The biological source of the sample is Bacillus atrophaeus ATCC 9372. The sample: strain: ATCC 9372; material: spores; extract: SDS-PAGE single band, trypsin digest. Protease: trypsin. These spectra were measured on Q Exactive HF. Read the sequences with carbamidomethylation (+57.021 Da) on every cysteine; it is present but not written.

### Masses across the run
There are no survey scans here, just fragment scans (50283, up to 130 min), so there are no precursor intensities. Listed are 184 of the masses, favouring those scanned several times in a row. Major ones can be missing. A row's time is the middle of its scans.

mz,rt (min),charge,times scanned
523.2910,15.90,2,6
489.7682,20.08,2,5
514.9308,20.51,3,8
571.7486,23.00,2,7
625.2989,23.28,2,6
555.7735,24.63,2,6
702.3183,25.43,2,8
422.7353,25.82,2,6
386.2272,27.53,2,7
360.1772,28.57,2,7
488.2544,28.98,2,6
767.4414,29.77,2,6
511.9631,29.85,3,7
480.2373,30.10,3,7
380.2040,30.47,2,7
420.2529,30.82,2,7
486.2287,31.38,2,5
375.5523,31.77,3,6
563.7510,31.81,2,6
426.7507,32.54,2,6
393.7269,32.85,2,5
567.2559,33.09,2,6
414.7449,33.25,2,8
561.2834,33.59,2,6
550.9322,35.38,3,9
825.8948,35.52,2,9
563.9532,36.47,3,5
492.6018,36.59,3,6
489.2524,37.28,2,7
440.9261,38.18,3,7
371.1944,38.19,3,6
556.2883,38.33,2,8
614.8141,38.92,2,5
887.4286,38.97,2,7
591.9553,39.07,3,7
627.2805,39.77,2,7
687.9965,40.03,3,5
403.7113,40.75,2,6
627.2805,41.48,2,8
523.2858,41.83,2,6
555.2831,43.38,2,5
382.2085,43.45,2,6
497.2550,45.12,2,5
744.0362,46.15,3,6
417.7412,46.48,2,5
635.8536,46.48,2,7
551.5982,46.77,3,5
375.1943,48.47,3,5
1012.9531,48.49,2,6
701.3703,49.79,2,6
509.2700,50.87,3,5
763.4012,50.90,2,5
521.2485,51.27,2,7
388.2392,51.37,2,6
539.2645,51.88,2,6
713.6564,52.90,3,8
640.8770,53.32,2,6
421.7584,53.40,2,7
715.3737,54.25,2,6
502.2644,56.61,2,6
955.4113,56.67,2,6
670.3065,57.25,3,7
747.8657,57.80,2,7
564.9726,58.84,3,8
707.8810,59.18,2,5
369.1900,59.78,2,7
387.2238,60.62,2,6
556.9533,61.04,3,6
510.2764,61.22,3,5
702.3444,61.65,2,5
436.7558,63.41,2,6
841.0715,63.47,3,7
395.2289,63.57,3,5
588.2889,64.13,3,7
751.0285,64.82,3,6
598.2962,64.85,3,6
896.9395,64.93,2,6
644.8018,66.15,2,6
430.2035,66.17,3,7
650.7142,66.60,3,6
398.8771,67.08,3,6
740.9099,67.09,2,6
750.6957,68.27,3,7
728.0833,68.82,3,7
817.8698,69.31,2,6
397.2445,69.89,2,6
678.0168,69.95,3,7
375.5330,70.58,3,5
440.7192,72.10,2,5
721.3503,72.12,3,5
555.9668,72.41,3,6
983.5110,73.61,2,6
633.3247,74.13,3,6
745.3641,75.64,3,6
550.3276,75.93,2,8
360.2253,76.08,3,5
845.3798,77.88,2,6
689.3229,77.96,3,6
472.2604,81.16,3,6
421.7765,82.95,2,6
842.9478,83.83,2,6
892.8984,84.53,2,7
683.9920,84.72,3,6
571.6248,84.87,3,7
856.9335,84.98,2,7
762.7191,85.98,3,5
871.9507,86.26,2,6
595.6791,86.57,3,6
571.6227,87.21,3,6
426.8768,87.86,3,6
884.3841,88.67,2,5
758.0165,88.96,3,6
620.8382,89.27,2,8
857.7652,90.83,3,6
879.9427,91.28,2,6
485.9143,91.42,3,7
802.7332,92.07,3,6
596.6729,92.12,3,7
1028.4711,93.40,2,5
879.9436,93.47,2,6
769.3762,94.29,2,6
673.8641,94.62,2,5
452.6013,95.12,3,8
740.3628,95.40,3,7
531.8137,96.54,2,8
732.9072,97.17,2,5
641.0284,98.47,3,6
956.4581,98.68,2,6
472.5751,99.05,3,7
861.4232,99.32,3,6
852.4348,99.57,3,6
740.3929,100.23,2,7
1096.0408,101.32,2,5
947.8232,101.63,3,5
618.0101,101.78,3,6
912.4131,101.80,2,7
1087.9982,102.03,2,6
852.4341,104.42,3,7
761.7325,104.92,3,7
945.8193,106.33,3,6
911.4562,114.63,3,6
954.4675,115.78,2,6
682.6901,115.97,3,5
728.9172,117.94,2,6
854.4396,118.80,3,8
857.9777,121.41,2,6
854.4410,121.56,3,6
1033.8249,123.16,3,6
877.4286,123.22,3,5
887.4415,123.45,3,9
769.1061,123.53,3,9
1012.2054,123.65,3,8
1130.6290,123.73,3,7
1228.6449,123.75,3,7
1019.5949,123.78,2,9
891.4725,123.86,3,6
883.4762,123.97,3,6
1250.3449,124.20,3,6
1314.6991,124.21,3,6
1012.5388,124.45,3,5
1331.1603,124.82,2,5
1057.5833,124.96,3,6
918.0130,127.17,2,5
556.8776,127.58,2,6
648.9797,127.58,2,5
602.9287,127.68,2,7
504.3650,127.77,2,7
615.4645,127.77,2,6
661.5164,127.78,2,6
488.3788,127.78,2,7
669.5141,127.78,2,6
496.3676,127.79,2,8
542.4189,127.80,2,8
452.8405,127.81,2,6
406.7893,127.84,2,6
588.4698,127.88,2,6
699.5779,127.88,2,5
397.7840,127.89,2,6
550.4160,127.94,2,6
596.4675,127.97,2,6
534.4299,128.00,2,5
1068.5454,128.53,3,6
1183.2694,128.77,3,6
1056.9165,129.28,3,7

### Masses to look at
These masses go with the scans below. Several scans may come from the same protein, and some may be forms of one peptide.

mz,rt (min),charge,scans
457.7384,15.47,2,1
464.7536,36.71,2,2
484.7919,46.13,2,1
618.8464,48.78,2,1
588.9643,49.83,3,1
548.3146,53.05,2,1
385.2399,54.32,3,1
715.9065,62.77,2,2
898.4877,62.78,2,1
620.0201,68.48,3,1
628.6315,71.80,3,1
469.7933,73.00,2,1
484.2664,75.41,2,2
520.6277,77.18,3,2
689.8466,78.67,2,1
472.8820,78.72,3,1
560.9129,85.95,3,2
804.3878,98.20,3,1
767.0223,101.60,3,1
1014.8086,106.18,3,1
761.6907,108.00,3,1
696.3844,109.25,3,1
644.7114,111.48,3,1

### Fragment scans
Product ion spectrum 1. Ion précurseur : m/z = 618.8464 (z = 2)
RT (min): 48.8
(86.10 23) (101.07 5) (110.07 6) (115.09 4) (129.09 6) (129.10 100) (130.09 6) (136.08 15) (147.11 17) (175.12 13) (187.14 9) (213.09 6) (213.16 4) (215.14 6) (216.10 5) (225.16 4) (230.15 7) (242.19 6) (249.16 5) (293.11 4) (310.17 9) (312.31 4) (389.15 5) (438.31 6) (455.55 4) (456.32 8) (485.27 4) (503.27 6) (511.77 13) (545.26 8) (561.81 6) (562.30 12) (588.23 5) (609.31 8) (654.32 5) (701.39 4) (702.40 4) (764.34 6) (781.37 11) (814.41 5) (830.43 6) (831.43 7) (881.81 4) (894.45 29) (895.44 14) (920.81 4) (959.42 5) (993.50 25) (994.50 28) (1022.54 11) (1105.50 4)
Interpreted peaks:
- 147.11: y1
- 310.17: y2
- 781.37: y6
- 894.45: y7
- 1022.54: y8
- 511.77: y8^2+
- 562.30: y9^2+
- 215.14: b2
- 456.32: b4
- 129.10: y1-18
- 130.09: y1-17
- 764.34: y6-17
- 503.27: y8-17^2+
- 438.31: b4-18
- 187.14: a2
- 485.27: int(KLQD)
- 86.10: Imm-L/I
- 101.07: Imm-Q
- 136.08: Imm-Y
Best hit: LTKLQDDIYK
Confidence: very strong, 99%

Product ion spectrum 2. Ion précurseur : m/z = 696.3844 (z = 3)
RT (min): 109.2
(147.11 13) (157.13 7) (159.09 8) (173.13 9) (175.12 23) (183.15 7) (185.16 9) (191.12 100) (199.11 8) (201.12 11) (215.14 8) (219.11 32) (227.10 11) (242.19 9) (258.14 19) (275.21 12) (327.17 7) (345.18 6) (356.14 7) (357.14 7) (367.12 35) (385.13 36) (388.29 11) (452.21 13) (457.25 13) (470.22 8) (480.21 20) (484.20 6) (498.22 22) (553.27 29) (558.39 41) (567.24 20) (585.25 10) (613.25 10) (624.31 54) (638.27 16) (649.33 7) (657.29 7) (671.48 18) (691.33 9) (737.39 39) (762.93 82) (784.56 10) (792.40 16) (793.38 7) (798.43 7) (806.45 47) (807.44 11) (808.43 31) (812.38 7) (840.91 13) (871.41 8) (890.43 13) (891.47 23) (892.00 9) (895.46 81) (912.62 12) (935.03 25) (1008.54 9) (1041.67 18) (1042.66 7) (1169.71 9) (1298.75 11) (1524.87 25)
Interpreted peaks:
- 147.11: y1
- 275.21: y2
- 388.29: y3
- 558.39: y5
- 671.48: y6
- 784.56: y7
- 912.62: y8
- 1041.67: y9
- 1169.71: y10
- 1298.75: y11
- 1524.87: y13
- 762.93: y13^2+
- 806.45: y14^2+
- 935.03: y17^2+
- 1008.54: y18^2+
- 219.11: b2
- 191.12: a2
- 258.14: int(SGL)
- 345.18: int(SGLS)
- 356.14: int(PEE)
- 484.20: int(PEEQ)
- 613.25: int(PEEQE)
Best hit: AFSGLSPEEQEQLIGLLKK
Confidence: very strong, 99%

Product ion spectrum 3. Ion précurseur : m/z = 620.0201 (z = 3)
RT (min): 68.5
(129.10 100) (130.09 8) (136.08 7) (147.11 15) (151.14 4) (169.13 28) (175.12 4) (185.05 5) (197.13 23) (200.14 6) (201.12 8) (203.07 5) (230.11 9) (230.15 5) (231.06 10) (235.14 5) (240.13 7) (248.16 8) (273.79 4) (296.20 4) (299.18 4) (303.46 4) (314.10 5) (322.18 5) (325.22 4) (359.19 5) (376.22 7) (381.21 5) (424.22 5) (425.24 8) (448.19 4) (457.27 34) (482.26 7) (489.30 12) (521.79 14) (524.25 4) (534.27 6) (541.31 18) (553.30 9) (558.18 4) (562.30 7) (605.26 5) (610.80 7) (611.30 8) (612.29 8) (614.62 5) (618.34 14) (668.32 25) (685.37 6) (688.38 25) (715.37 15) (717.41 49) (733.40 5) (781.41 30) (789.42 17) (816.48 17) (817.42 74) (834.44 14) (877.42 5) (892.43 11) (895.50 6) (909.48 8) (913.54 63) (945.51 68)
Interpreted peaks:
- 147.11: y1
- 248.16: y2
- 376.22: y3
- 489.30: y4
- 618.34: y5
- 717.41: y6
- 816.48: y7
- 913.54: y8
- 457.27: y8^2+
- 299.18: b3
- 541.31: b5
- 688.38: b6
- 817.42: b7
- 945.51: b8
- 521.79: b9^2+
- 685.37: b12^2+
- 129.10: y1-18
- 130.09: y1-17
- 230.15: y2-18
- 359.19: y3-17
- 733.40: b13-17^2+
- 169.13: int(PV-28)
- 197.13: int(PV)
- 230.11: int(QT)
- 296.20: int(PVV)
- 325.22: int(KPV)
- 425.24: int(PVVE)
Best hit: AARLEFEKPVVELQTK
Confidence: very strong, 99%

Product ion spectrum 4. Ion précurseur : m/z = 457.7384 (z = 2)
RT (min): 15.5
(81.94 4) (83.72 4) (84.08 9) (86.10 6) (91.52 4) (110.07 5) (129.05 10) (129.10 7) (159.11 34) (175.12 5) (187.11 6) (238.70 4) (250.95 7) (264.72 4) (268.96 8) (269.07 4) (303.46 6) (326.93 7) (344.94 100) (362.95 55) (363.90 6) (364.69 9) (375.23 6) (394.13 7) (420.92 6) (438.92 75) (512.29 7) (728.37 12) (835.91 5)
Interpreted peaks:
- 175.12: y1
- 375.23: y3
- 512.29: y4
- 728.37: y6
- 364.69: y6^2+
- 187.11: b2
- 159.11: a2
- 86.10: Imm-L/I
- 110.07: Imm-H
Best hit: SVSEHSIR
Confidence: very strong, 99%

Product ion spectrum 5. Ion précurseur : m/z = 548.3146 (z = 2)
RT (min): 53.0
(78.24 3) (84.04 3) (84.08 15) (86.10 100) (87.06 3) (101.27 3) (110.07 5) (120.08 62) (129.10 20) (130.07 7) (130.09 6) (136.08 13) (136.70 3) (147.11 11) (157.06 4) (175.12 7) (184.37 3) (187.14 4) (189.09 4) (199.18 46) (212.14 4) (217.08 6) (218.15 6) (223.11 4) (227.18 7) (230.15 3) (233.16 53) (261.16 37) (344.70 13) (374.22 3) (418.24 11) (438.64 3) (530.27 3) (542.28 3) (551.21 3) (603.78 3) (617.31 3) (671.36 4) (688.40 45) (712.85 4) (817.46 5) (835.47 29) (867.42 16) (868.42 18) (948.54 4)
Interpreted peaks:
- 147.11: y1
- 688.40: y6
- 344.70: y6^2+
- 835.47: y7
- 418.24: y7^2+
- 261.16: b2
- 129.10: y1-18
- 130.09: y1-17
- 230.15: y4-18^2+
- 817.46: y7-18
- 233.16: a2
- 84.08: Imm-K-17
- 86.10: Imm-L/I
- 87.06: Imm-N
- 120.08: Imm-F
Best hit: FLFPNTTKK
Confidence: very strong, 98%

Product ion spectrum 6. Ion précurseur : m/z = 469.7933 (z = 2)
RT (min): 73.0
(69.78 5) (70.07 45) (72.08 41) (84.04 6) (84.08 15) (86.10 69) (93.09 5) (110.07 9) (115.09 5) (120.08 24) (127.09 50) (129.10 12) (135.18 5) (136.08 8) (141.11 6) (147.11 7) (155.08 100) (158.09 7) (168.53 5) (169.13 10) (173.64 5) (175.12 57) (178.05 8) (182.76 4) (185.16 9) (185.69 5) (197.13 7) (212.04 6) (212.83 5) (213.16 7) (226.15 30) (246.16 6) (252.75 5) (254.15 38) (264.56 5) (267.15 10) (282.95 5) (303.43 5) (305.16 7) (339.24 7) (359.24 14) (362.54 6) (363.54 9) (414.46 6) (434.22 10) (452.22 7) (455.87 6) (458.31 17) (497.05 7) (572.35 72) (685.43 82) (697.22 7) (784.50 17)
Interpreted peaks:
- 175.12: y1
- 246.16: y2
- 359.24: y3
- 458.31: y4
- 572.35: y5
- 685.43: y6
- 784.50: y7
- 155.08: b2
- 254.15: b3
- 158.09: y1-17
- 127.09: a2
- 226.15: a3
- 169.13: int(PV-28)
- 197.13: int(PV)
- 70.07: Imm-P
- 72.08: Imm-V
- 86.10: Imm-L/I
Best hit: GPVINVLAR
Confidence: very strong, 99%

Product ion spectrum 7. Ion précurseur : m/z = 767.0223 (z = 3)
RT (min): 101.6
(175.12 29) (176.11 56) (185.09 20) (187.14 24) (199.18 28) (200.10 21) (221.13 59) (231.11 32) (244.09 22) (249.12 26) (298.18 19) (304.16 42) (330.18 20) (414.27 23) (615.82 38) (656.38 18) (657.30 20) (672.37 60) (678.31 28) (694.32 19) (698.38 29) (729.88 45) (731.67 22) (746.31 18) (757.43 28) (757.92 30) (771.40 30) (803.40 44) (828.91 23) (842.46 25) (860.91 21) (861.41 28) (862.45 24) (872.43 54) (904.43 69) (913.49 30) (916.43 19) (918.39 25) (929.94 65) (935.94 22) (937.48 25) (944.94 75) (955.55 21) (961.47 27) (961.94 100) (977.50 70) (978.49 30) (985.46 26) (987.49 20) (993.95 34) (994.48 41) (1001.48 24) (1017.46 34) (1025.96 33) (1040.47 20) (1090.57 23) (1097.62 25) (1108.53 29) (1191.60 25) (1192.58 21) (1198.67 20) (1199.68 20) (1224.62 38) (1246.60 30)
Interpreted peaks:
- 175.12: y1
- 304.16: y2
- 615.82: y10^2+
- 672.37: y11^2+
- 729.88: y12^2+
- 803.40: y13^2+
- 860.91: y14^2+
- 904.43: y15^2+
- 961.94: y16^2+
- 1025.96: y17^2+
- 249.12: b2
- 771.40: y13-64^2+
- 828.91: y14-64^2+
- 872.43: y15-64^2+
- 929.94: y16-64^2+
- 1017.46: y17-17^2+
- 231.11: b2-18
- 221.13: a2
- 861.41: y14^2+ isotope
Best hit: FTQDSDM(+15.99)DLSAEIQRLEER
Confidence: very strong, 99%

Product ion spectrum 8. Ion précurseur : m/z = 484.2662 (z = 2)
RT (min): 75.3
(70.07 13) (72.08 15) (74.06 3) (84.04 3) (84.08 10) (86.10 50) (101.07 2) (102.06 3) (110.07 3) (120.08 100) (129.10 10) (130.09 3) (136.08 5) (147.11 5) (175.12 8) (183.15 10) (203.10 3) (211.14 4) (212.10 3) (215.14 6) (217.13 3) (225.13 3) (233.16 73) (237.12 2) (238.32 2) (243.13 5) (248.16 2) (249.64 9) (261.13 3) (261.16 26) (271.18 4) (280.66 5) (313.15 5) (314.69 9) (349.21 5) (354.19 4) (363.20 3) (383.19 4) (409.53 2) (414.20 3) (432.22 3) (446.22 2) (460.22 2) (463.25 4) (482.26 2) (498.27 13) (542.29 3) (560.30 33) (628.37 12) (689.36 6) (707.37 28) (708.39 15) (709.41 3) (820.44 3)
Relative to scan 5, the neutral mass is about 128.10 Da lighter. Shared peaks include scan 5's b2 and y1. Moved by the same mass, divided by the ion's charge: that scan's y6 to 560.30 (y5 here), y6^2+ to 280.66 (y5^2+ here), y7 to 707.37 (y6 here), y7^2+ to 354.19 (y6^2+ here).
Interpreted peaks:
- 147.11: y1
- 248.16: y2
- 349.21: y3
- 463.25: y4
- 560.30: y5
- 280.66: y5^2+
- 707.37: y6
- 354.19: y6^2+
- 261.16: b2
- 129.10: y1-18
- 130.09: y1-17
- 446.22: y4-17
- 542.29: y5-18
- 689.36: y6-18
- 233.16: a2
- 203.10: int(TT)
- 212.10: int(PN)
- 313.15: int(PNT)
- 414.20: int(PNTT)
- 460.22: int(FPNT)
- 70.07: Imm-P
- 74.06: Imm-T
- 84.08: Imm-K-17
- 86.10: Imm-L/I
- 120.08: Imm-F
Best hit: FLFPNTTK
Confidence: very strong, 99%

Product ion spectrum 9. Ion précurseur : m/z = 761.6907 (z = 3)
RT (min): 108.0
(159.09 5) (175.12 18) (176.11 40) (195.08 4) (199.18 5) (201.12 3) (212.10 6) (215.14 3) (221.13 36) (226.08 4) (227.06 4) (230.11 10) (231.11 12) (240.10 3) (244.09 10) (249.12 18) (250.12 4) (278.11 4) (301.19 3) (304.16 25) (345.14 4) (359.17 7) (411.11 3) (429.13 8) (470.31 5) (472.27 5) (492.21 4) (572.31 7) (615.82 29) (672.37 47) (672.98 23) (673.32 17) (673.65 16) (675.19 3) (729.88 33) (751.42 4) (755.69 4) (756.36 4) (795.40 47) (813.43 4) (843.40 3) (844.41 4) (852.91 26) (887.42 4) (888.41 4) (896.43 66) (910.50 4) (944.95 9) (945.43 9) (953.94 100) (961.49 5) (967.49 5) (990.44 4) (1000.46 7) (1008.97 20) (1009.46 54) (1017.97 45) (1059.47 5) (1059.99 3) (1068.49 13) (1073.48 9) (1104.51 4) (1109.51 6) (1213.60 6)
Compared with scan 7, this peptide measures about 15.99 Da lighter. Recurring here: that scan's b2, y1, y2, y10^2+, y11^2+ and y12^2+. Shifted by that mass, divided by the ion's charge: that scan's y13^2+ to 795.40, y14^2+ to 852.91, y15^2+ to 896.43, y16^2+ to 953.94, y17^2+ to 1017.97.
Interpreted peaks:
- 175.12: y1
- 304.16: y2
- 472.27: y7^2+
- 572.31: y9^2+
- 615.82: y10^2+
- 672.37: y11^2+
- 729.88: y12^2+
- 795.40: y13^2+
- 852.91: y14^2+
- 896.43: y15^2+
- 953.94: y16^2+
- 1017.97: y17^2+
- 1068.49: y18^2+
- 249.12: b2
- 492.21: b4
- 813.43: y6-17
- 844.41: y14-17^2+
- 887.42: y15-18^2+
- 944.95: y16-18^2+
- 945.43: y16-17^2+
- 1008.97: y17-18^2+
- 1009.46: y17-17^2+
- 231.11: b2-18
- 359.17: b3-18
- 221.13: a2
- 755.69: prec-18^3+
- 201.12: int(LS)
- 212.10: int(TQ-18)
- 230.11: int(TQ)
- 244.09: int(QD)
- 345.14: int(TQD)
Best hit: FTQDSDMDLSAEIQRLEER
Confidence: very strong, 99%

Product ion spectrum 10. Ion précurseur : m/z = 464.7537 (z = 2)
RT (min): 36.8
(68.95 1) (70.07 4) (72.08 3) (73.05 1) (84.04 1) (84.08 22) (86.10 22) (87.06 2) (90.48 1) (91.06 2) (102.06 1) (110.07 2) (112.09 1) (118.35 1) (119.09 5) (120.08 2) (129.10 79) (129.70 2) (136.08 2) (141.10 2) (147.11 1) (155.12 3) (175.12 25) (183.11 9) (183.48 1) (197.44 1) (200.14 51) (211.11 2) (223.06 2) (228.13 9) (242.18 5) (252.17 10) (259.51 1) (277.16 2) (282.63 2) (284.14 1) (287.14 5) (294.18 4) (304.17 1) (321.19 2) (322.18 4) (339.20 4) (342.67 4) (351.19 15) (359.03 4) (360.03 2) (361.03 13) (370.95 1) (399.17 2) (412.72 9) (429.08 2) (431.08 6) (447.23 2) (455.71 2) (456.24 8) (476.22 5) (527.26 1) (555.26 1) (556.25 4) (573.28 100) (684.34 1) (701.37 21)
Interpreted peaks:
- 175.12: y1
- 476.22: y3
- 573.28: y4
- 287.14: y4^2+
- 701.37: y5
- 351.19: y5^2+
- 228.13: b2
- 556.25: y4-17
- 684.34: y5-17
- 342.67: y5-17^2+
- 211.11: b2-17
- 339.20: b3-17
- 87.06: a1
- 200.14: a2
- 456.24: prec-17^2+
- 242.18: int(LK)
- 284.14: int(PW)
- 399.17: int(PWD)
- 527.26: int(KPWD)
- 70.07: Imm-P
- 84.08: Imm-K-17
- 86.10: Imm-L/I
- 112.09: Imm-R-17
Best hit: NLKPWDR
Confidence: very strong, 98%

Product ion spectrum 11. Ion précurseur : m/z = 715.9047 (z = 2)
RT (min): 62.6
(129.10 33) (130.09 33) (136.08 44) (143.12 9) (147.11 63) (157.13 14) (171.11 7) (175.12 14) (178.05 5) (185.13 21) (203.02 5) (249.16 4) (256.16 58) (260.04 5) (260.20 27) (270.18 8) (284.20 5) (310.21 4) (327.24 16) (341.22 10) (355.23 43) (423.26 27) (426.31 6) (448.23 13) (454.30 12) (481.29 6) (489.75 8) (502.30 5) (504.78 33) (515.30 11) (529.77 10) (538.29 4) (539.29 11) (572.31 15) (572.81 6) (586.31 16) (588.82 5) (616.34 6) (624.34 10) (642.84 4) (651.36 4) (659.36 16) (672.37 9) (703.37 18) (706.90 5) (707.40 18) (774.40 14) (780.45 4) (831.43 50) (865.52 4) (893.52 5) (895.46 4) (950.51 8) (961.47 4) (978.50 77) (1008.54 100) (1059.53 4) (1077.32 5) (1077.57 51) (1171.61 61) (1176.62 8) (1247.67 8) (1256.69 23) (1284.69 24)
Interpreted peaks:
- 147.11: y1
- 260.20: y2
- 423.26: y3
- 538.29: y4
- 651.36: y5
- 950.51: y8
- 659.36: y11^2+
- 481.29: b4
- 780.45: b7
- 893.52: b8
- 1008.54: b9
- 504.78: b9^2+
- 1171.61: b10
- 586.31: b10^2+
- 1284.69: b11
- 642.84: b11^2+
- 129.10: y1-18
- 130.09: y1-17
- 1256.69: a11
- 706.90: prec-18^2+
- 707.40: prec-17^2+
- 136.08: Imm-Y
Best hit: LPNRPTTLDYIK
Confidence: very strong, 99%
Probably mixed in: AIAVVFGASTPKDR, charge 2, m/z 716.40; its peaks: y1 175.12, b2 185.13, b3 256.16, b4 355.23, b5 454.30, y4 515.30, y5 616.34, y6 703.37, y8 831.43, y9 978.50, y10 1077.57, y12 1247.67

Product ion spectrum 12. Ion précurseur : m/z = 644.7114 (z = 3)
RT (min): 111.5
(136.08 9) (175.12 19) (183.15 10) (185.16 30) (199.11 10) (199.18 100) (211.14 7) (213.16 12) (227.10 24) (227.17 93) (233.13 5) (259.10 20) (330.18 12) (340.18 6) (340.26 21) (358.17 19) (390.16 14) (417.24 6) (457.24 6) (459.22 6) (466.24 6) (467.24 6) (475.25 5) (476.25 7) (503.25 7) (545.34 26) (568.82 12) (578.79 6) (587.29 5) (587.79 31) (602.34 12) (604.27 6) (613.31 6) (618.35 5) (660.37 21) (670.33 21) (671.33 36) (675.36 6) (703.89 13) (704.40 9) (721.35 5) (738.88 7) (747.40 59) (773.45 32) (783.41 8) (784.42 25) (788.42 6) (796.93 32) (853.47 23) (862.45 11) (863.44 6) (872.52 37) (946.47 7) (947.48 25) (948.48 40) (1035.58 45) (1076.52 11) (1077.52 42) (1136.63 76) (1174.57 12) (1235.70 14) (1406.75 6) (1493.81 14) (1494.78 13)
Interpreted peaks:
- 175.12: y1
- 417.24: y3
- 545.34: y4
- 660.37: y5
- 773.45: y6
- 872.52: y7
- 1035.58: y8
- 1136.63: y9
- 568.82: y9^2+
- 1235.70: y10
- 618.35: y10^2+
- 675.36: y11^2+
- 1406.75: y12
- 703.89: y12^2+
- 1493.81: y13
- 747.40: y13^2+
- 796.93: y14^2+
- 853.47: y15^2+
- 227.17: b2
- 340.26: b3
- 738.88: y13-17^2+
- 788.42: y14-17^2+
- 199.18: a2
- 185.16: int(LV-28)
- 213.16: int(LV)
- 259.10: int(SGN)
- 358.17: int(VSGN)
- 136.08: Imm-Y
Best hit: LLLVSGNVTYVIDKLER
Confidence: very strong, 99%
Probably mixed in: LPEYLGFFSGR, charge 2, m/z 643.33; its peaks: b2 211.14, b3 340.18, y4 466.24, b4 503.25, y5 613.31, y6 670.33, y7 783.41, y8 946.47

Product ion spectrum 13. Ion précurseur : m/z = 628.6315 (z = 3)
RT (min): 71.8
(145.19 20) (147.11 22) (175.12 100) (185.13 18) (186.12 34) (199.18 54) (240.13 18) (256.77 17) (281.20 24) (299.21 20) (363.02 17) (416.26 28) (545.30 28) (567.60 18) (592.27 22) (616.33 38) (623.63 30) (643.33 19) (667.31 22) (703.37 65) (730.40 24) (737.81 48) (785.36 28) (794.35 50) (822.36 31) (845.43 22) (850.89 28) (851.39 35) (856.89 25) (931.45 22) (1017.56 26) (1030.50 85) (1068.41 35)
Interpreted peaks:
- 175.12: y1
- 416.26: y3
- 545.30: y4
- 616.33: y5
- 703.37: y6
- 822.36: b7
- 1068.41: b9
Best hit: KFTQDSDMDLSAEIQR
Confidence: strong, 90%

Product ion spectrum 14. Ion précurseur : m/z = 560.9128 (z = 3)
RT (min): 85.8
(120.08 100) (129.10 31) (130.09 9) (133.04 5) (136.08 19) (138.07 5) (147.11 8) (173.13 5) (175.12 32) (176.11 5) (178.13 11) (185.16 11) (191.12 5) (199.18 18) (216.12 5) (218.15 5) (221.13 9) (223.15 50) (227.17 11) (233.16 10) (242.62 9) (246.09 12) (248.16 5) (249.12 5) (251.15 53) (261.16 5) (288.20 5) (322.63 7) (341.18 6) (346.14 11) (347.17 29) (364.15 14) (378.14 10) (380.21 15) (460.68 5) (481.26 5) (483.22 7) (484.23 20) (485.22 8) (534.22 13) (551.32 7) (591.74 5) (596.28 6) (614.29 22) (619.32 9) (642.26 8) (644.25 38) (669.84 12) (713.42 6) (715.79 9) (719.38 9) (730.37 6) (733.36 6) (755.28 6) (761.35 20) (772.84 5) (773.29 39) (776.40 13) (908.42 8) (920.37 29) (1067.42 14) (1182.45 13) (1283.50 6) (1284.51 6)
Interpreted peaks:
- 175.12: y1
- 347.17: y3
- 484.23: y4
- 242.62: y4^2+
- 644.25: y5
- 322.63: y5^2+
- 773.29: y6
- 920.37: y7
- 460.68: y7^2+
- 1067.42: y8
- 534.22: y8^2+
- 1182.45: y9
- 591.74: y9^2+
- 1283.50: y10
- 642.26: y10^2+
- 715.79: y11^2+
- 251.15: b2
- 614.29: b5
- 761.35: b6
- 908.42: b7
- 755.28: y6-18
- 378.14: y6-18^2+
- 380.21: b3-18
- 481.26: b4-18
- 596.28: b5-18
- 223.15: a2
- 221.13: int(FT-28)
- 233.16: int(LF-28)
- 249.12: int(FT)
- 261.16: int(LF)
- 346.14: int(FTD-18)
- 364.15: int(FTD)
- 120.08: Imm-F
- 133.04: Imm-C(cam)
Best hit: HLFTDFFECHGDR
Confidence: very strong, 99%

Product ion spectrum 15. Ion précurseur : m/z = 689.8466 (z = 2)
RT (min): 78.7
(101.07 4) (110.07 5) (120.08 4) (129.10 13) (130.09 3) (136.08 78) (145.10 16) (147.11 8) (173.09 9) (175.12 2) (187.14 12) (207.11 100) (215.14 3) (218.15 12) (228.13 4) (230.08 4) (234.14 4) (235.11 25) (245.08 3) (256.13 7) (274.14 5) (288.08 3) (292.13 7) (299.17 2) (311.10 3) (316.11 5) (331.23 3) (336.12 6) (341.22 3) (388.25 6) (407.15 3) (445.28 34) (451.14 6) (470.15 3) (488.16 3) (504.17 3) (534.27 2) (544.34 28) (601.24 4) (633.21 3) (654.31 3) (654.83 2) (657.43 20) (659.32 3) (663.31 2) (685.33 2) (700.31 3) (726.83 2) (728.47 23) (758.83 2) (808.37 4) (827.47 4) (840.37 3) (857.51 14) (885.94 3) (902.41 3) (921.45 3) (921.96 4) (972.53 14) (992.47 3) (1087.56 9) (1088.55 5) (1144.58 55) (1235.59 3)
Interpreted peaks:
- 147.11: y1
- 218.15: y2
- 331.23: y3
- 388.25: y4
- 445.28: y5
- 544.34: y6
- 657.43: y7
- 728.47: y8
- 857.51: y9
- 972.53: y10
- 1087.56: y11
- 1144.58: y12
- 235.11: b2
- 292.13: b3
- 407.15: b4
- 129.10: y1-18
- 130.09: y1-17
- 504.17: b5-18
- 633.21: b6-18
- 207.11: a2
- 228.13: int(GGI)
- 245.08: int(DE)
- 288.08: int(GDD)
- 299.17: int(GGIA)
- 316.11: int(DEA)
- 336.12: int(YGD)
- 341.22: int(ALVG)
- 451.14: int(YGDD)
- 136.08: Imm-Y
Best hit: AYGDDEALVGGIAK
Confidence: very strong, 99%

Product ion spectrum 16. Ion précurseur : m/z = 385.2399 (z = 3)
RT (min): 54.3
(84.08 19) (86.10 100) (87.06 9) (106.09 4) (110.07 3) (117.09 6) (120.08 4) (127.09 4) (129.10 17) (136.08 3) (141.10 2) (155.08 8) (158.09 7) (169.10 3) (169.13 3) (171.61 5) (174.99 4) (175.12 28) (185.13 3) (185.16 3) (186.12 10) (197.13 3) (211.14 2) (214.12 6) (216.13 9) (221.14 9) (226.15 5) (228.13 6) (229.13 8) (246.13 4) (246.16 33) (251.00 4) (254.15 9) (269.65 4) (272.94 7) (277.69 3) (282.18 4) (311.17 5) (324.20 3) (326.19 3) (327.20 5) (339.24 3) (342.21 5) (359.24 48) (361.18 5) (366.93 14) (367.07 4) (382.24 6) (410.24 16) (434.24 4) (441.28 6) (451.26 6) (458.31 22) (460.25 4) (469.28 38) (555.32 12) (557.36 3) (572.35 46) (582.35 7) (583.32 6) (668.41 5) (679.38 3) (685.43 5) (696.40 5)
Against scan 6, the neutral mass is about 215.13 Da heavier. Recurring here: scan 6's y1, y2, y3, y4, y5 and y6. Moved by the same mass: that scan's b3 to 469.28 (b5 here).
Interpreted peaks:
- 175.12: y1
- 246.16: y2
- 359.24: y3
- 458.31: y4
- 572.35: y5
- 685.43: y6
- 441.28: y8^2+
- 216.13: b2
- 469.28: b5
- 582.35: b6
- 696.40: b7
- 158.09: y1-17
- 229.13: y2-17
- 342.21: y3-17
- 171.61: y3-17^2+
- 221.14: y4-17^2+
- 555.32: y5-17
- 668.41: y6-17
- 451.26: b5-18
- 679.38: b7-17
- 127.09: int(GP-28)
- 155.08: int(GP)
- 169.13: int(PV-28)
- 185.13: int(LA)
- 186.12: int(KG)
- 197.13: int(PV)
- 214.12: int(NV)
- 228.13: int(IN)
- 254.15: int(GPV)
- 327.20: int(VIN)
- 382.24: int(KGPV)
- 84.08: Imm-K-17
- 86.10: Imm-L/I
- 87.06: Imm-N
Best hit: SKGPVINVLAR
Confidence: very strong, 98%

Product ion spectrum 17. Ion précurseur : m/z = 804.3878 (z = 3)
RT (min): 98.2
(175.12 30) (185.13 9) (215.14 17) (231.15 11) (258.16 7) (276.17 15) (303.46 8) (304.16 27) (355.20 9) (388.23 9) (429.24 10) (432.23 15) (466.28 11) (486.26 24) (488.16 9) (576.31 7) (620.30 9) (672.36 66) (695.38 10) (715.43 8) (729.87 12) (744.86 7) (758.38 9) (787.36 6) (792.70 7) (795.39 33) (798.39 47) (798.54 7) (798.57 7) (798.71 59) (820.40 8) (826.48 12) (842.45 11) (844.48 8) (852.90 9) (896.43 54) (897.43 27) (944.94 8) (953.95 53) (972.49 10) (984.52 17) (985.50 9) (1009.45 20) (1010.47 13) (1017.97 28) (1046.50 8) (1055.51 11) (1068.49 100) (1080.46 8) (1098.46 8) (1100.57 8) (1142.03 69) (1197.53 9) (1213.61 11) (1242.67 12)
Relative to scan 9, this peptide measures about 128.09 Da heavier. Shared peaks include that scan's y11^2+, y12^2+, y13^2+, y14^2+, y15^2+, y16^2+, y17^2+ and y18^2+. Shifted by that mass: scan 9's b4 to 620.30 (b5 here).
Interpreted peaks:
- 175.12: y1
- 304.16: y2
- 672.36: y11^2+
- 729.87: y12^2+
- 795.39: y13^2+
- 852.90: y14^2+
- 896.43: y15^2+
- 953.95: y16^2+
- 1017.97: y17^2+
- 1068.49: y18^2+
- 1142.03: y19^2+
- 276.17: b2
- 620.30: b5
- 1213.61: y10-17
- 944.94: y16-18^2+
- 1009.45: y17-17^2+
- 258.16: b2-18
- 798.71: prec-17^3+
Best hit: KFTQDSDMDLSAEIQRLEER
Confidence: very strong, 99%

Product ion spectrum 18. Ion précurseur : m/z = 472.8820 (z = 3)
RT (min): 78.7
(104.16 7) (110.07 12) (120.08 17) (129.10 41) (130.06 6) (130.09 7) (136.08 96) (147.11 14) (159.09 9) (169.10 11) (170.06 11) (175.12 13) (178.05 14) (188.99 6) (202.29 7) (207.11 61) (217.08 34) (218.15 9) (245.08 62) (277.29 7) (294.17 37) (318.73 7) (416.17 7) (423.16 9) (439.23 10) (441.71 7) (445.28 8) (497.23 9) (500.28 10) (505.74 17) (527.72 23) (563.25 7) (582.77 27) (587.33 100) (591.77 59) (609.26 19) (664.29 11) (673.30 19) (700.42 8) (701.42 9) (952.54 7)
Against scan 15, this peptide measures about 37.95 Da heavier. Shared peaks include scan 15's y1, y2 and y5.
Interpreted peaks:
- 147.11: y1
- 218.15: y2
- 445.28: y5
- 505.74: y10^2+
- 563.25: y11^2+
- 591.77: y12^2+
- 673.30: y13^2+
- 129.10: y1-18
- 130.09: y1-17
- 497.23: y10-17^2+
- 582.77: y12-18^2+
- 664.29: y13-18^2+
- 207.11: a2
- 136.08: Imm-Y
Best hit: AYGDDEALVGGIAK and a calcium ion in place of two protons (+37.947 Da), position not fixed by the fragments
Confidence: strong, 90%

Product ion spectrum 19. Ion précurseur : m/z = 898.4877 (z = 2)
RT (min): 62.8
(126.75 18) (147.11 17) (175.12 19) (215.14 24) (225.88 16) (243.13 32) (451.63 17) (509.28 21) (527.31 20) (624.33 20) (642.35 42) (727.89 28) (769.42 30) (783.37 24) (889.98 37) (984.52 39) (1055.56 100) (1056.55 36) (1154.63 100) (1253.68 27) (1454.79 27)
Interpreted peaks:
- 175.12: y1
- 527.31: y4
- 769.42: y6
- 984.52: y8
- 1055.56: y9
- 1154.63: y10
- 1253.68: y11
- 1454.79: y13
- 727.89: y13^2+
- 243.13: b2
- 642.35: b6
- 624.33: b6-18
- 215.14: a2
- 889.98: prec-17^2+
Best hit: EIVSNVVASQIESHKR
Confidence: very strong, 99%

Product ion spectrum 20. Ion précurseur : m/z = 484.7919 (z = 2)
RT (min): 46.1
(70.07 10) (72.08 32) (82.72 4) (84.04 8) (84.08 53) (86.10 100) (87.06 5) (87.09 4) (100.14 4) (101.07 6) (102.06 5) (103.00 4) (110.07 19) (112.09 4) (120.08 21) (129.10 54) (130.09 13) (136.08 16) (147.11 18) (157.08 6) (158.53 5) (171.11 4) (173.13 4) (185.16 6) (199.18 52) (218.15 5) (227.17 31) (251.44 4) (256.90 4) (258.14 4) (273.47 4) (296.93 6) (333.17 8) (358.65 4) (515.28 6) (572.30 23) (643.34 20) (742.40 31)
Interpreted peaks:
- 147.11: y1
- 218.15: y2
- 515.28: y5
- 258.14: y5^2+
- 572.30: y6
- 643.34: y7
- 742.40: y8
- 227.17: b2
- 129.10: y1-18
- 130.09: y1-17
- 199.18: a2
- 171.11: int(VA)
- 70.07: Imm-P
- 72.08: Imm-V
- 84.04: Imm-E-18
- 84.08: Imm-K-17
- 86.10: Imm-L/I
- 102.06: Imm-E
Best hit: IIVAGPAEAK
Confidence: very strong, 99%

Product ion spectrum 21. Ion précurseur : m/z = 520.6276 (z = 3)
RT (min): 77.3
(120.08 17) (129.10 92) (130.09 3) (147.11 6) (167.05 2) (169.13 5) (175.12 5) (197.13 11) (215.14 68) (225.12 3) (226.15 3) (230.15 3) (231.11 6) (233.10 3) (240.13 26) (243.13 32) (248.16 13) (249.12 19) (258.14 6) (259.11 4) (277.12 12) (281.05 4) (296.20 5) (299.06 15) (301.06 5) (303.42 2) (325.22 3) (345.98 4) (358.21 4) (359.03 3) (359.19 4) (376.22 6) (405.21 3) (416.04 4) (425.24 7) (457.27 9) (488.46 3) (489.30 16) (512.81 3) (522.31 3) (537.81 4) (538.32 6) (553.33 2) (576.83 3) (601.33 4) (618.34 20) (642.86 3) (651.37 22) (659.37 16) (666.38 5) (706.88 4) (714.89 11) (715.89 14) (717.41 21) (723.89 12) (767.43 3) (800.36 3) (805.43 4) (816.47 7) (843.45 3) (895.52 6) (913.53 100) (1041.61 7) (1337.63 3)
Relative to scan 3, the neutral mass is about 298.18 Da lighter. Shared peaks include that scan's y2, y3, y4, y5, y6, y7, y8 and y8^2+. Moved by the same mass: that scan's b5 to 243.13 (b2 here).
Interpreted peaks:
- 147.11: y1
- 248.16: y2
- 376.22: y3
- 489.30: y4
- 618.34: y5
- 717.41: y6
- 816.47: y7
- 913.53: y8
- 457.27: y8^2+
- 659.37: y11^2+
- 723.89: y12^2+
- 243.13: b2
- 843.45: b7
- 129.10: y1-18
- 130.09: y1-17
- 230.15: y2-18
- 358.21: y3-18
- 359.19: y3-17
- 895.52: y8-18
- 512.81: y9-17^2+
- 576.83: y10-18^2+
- 714.89: y12-18^2+
- 225.12: b2-18
- 215.14: a2
- 169.13: int(PV-28)
- 197.13: int(PV)
- 226.15: int(KP)
- 240.13: int(EK-18)
- 249.12: int(EF-28)
- 258.14: int(EK)
- 259.11: int(EF-18)
- 277.12: int(EF)
- 296.20: int(PVV)
- 325.22: int(KPV)
- 405.21: int(FEK)
- 425.24: int(PVVE)
- 538.32: int(PVVEL)
- 666.38: int(PVVELQ)
- 120.08: Imm-F
Best hit: LEFEKPVVELQTK
Confidence: very strong, 99%

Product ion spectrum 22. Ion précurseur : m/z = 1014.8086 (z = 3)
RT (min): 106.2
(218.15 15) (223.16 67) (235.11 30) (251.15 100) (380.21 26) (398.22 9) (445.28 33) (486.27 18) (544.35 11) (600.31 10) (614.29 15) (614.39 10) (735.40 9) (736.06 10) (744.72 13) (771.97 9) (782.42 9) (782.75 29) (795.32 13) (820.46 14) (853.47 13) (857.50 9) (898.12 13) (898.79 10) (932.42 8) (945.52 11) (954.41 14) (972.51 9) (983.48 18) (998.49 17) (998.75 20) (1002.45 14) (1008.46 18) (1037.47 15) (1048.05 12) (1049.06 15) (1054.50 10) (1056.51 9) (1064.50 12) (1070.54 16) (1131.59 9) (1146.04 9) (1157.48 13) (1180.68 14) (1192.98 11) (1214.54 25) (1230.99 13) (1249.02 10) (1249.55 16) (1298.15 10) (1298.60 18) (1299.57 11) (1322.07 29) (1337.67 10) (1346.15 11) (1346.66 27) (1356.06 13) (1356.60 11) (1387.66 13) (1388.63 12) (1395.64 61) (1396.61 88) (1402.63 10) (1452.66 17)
Interpreted peaks:
- 218.15: y2
- 445.28: y5
- 544.35: y6
- 857.50: y9
- 1002.45: y19^2+
- 1322.07: y24^2+
- 1395.64: y25^2+
- 251.15: b2
- 398.22: b3
- 614.29: b5
- 1037.47: b8
- 1249.02: b21^2+
- 1070.54: y11-17
- 380.21: b3-18
- 223.16: a2
- 1008.46: prec-17^3+
Best hit: HLFTDFFECHGDRAYGDDEALVGGIAK picked at isotope +2
Confidence: strong, 90%

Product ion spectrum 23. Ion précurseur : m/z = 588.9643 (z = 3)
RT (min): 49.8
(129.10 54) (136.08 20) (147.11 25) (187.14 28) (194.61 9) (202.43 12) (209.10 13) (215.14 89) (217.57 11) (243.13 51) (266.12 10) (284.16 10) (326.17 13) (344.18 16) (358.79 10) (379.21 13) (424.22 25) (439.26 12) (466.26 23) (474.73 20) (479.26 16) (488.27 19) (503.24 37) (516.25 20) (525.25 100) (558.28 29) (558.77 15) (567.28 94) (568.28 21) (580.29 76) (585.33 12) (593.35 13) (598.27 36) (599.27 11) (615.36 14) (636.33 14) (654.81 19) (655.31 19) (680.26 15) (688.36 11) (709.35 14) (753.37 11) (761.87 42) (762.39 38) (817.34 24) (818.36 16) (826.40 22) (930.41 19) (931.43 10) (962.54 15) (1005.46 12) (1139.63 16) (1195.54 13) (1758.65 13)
Interpreted peaks:
- 680.26: y6
- 817.34: y7
- 930.41: y8
- 1195.54: y10
- 598.27: y10^2+
- 654.81: y11^2+
- 761.87: y13^2+
- 826.40: y14^2+
- 243.13: b2
- 344.18: b3
- 753.37: y13-17^2+
- 326.17: b3-18
- 439.26: b4-18
- 466.26: b8-17^2+
- 215.14: a2
- 379.21: int(IHQ)
- 655.31: y11^2+ isotope
Best hit: IETLIHQLHSDKDSE
Confidence: very strong, 99%

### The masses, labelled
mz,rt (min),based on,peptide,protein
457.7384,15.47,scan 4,SVSEHSIR,YkoM (A0ABM5LVR3)
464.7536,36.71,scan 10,NLKPWDR,accA
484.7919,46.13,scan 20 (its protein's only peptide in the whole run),IIVAGPAEAK,Beta-hydroxyacid dehydrogenase (A0ABN3Z8N9) (rests on one peptide)
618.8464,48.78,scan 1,LTKLQDDIYK,accA
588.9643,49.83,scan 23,IETLIHQLHSDKDSE,rbfA
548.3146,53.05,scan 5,FLFPNTTKK,"Oligoribonuclease (NanoRNAse), 3',5'-bisphosphate nucleotidase (A0ABM5M057)"
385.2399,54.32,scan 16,SKGPVINVLAR,"Oligoribonuclease (NanoRNAse), 3',5'-bisphosphate nucleotidase (A0ABM5M057)"
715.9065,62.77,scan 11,LPNRPTTLDYIK,accA
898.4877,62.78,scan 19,EIVSNVVASQIESHKR,tsaD
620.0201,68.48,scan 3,AARLEFEKPVVELQTK,accA
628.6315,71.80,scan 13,KFTQDSDMDLSAEIQR,accA
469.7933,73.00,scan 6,GPVINVLAR,"Oligoribonuclease (NanoRNAse), 3',5'-bisphosphate nucleotidase (A0ABM5M057)"
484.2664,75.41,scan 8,FLFPNTTK,"Oligoribonuclease (NanoRNAse), 3',5'-bisphosphate nucleotidase (A0ABM5M057)"
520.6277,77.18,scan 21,LEFEKPVVELQTK,accA
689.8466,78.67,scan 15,AYGDDEALVGGIAK,accA
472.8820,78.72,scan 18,"AYGDDEALVGGIAK, carrying a calcium ion in place of two protons (+37.947 Da) at an undetermined site",accA
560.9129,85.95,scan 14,HLFTDFFECHGDR,accA
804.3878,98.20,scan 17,KFTQDSDMDLSAEIQRLEER,accA
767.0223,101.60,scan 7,FTQDSDM(+15.99)DLSAEIQRLEER,accA
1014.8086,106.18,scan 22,HLFTDFFECHGDRAYGDDEALVGGIAK picked at isotope +2,accA
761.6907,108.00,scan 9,FTQDSDMDLSAEIQRLEER,accA
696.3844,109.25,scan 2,AFSGLSPEEQEQLIGLLKK,YkoM (A0ABM5LVR3)
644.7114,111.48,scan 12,LLLVSGNVTYVIDKLER,YkoM (A0ABM5LVR3)

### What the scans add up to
- Scans 1, 3, 7, 9, 10, 11, 13, 14, 15, 17, 18, 21 and 22: 11 peptides of Acetyl-coenzyme A carboxylase carboxyl transferase subunit alpha (accA, A0ABM5LZV7). These scans cover residues 2-17, 23-59 and 65-103 of its 325 residues.
- Scans 2, 4 and 12: 3 peptides of YkoM (BATR1942_04395, A0ABM5LVR3). These scans cover residues 26-33, 66-82 and 124-142 of its 153 residues.
- Scans 5, 6, 8 and 16: 4 peptides of Oligoribonuclease (NanoRNAse), 3',5'-bisphosphate nucleotidase (BATR1942_12420, A0ABM5M057). These scans cover residues 160-168 and 267-277 of its 313 residues.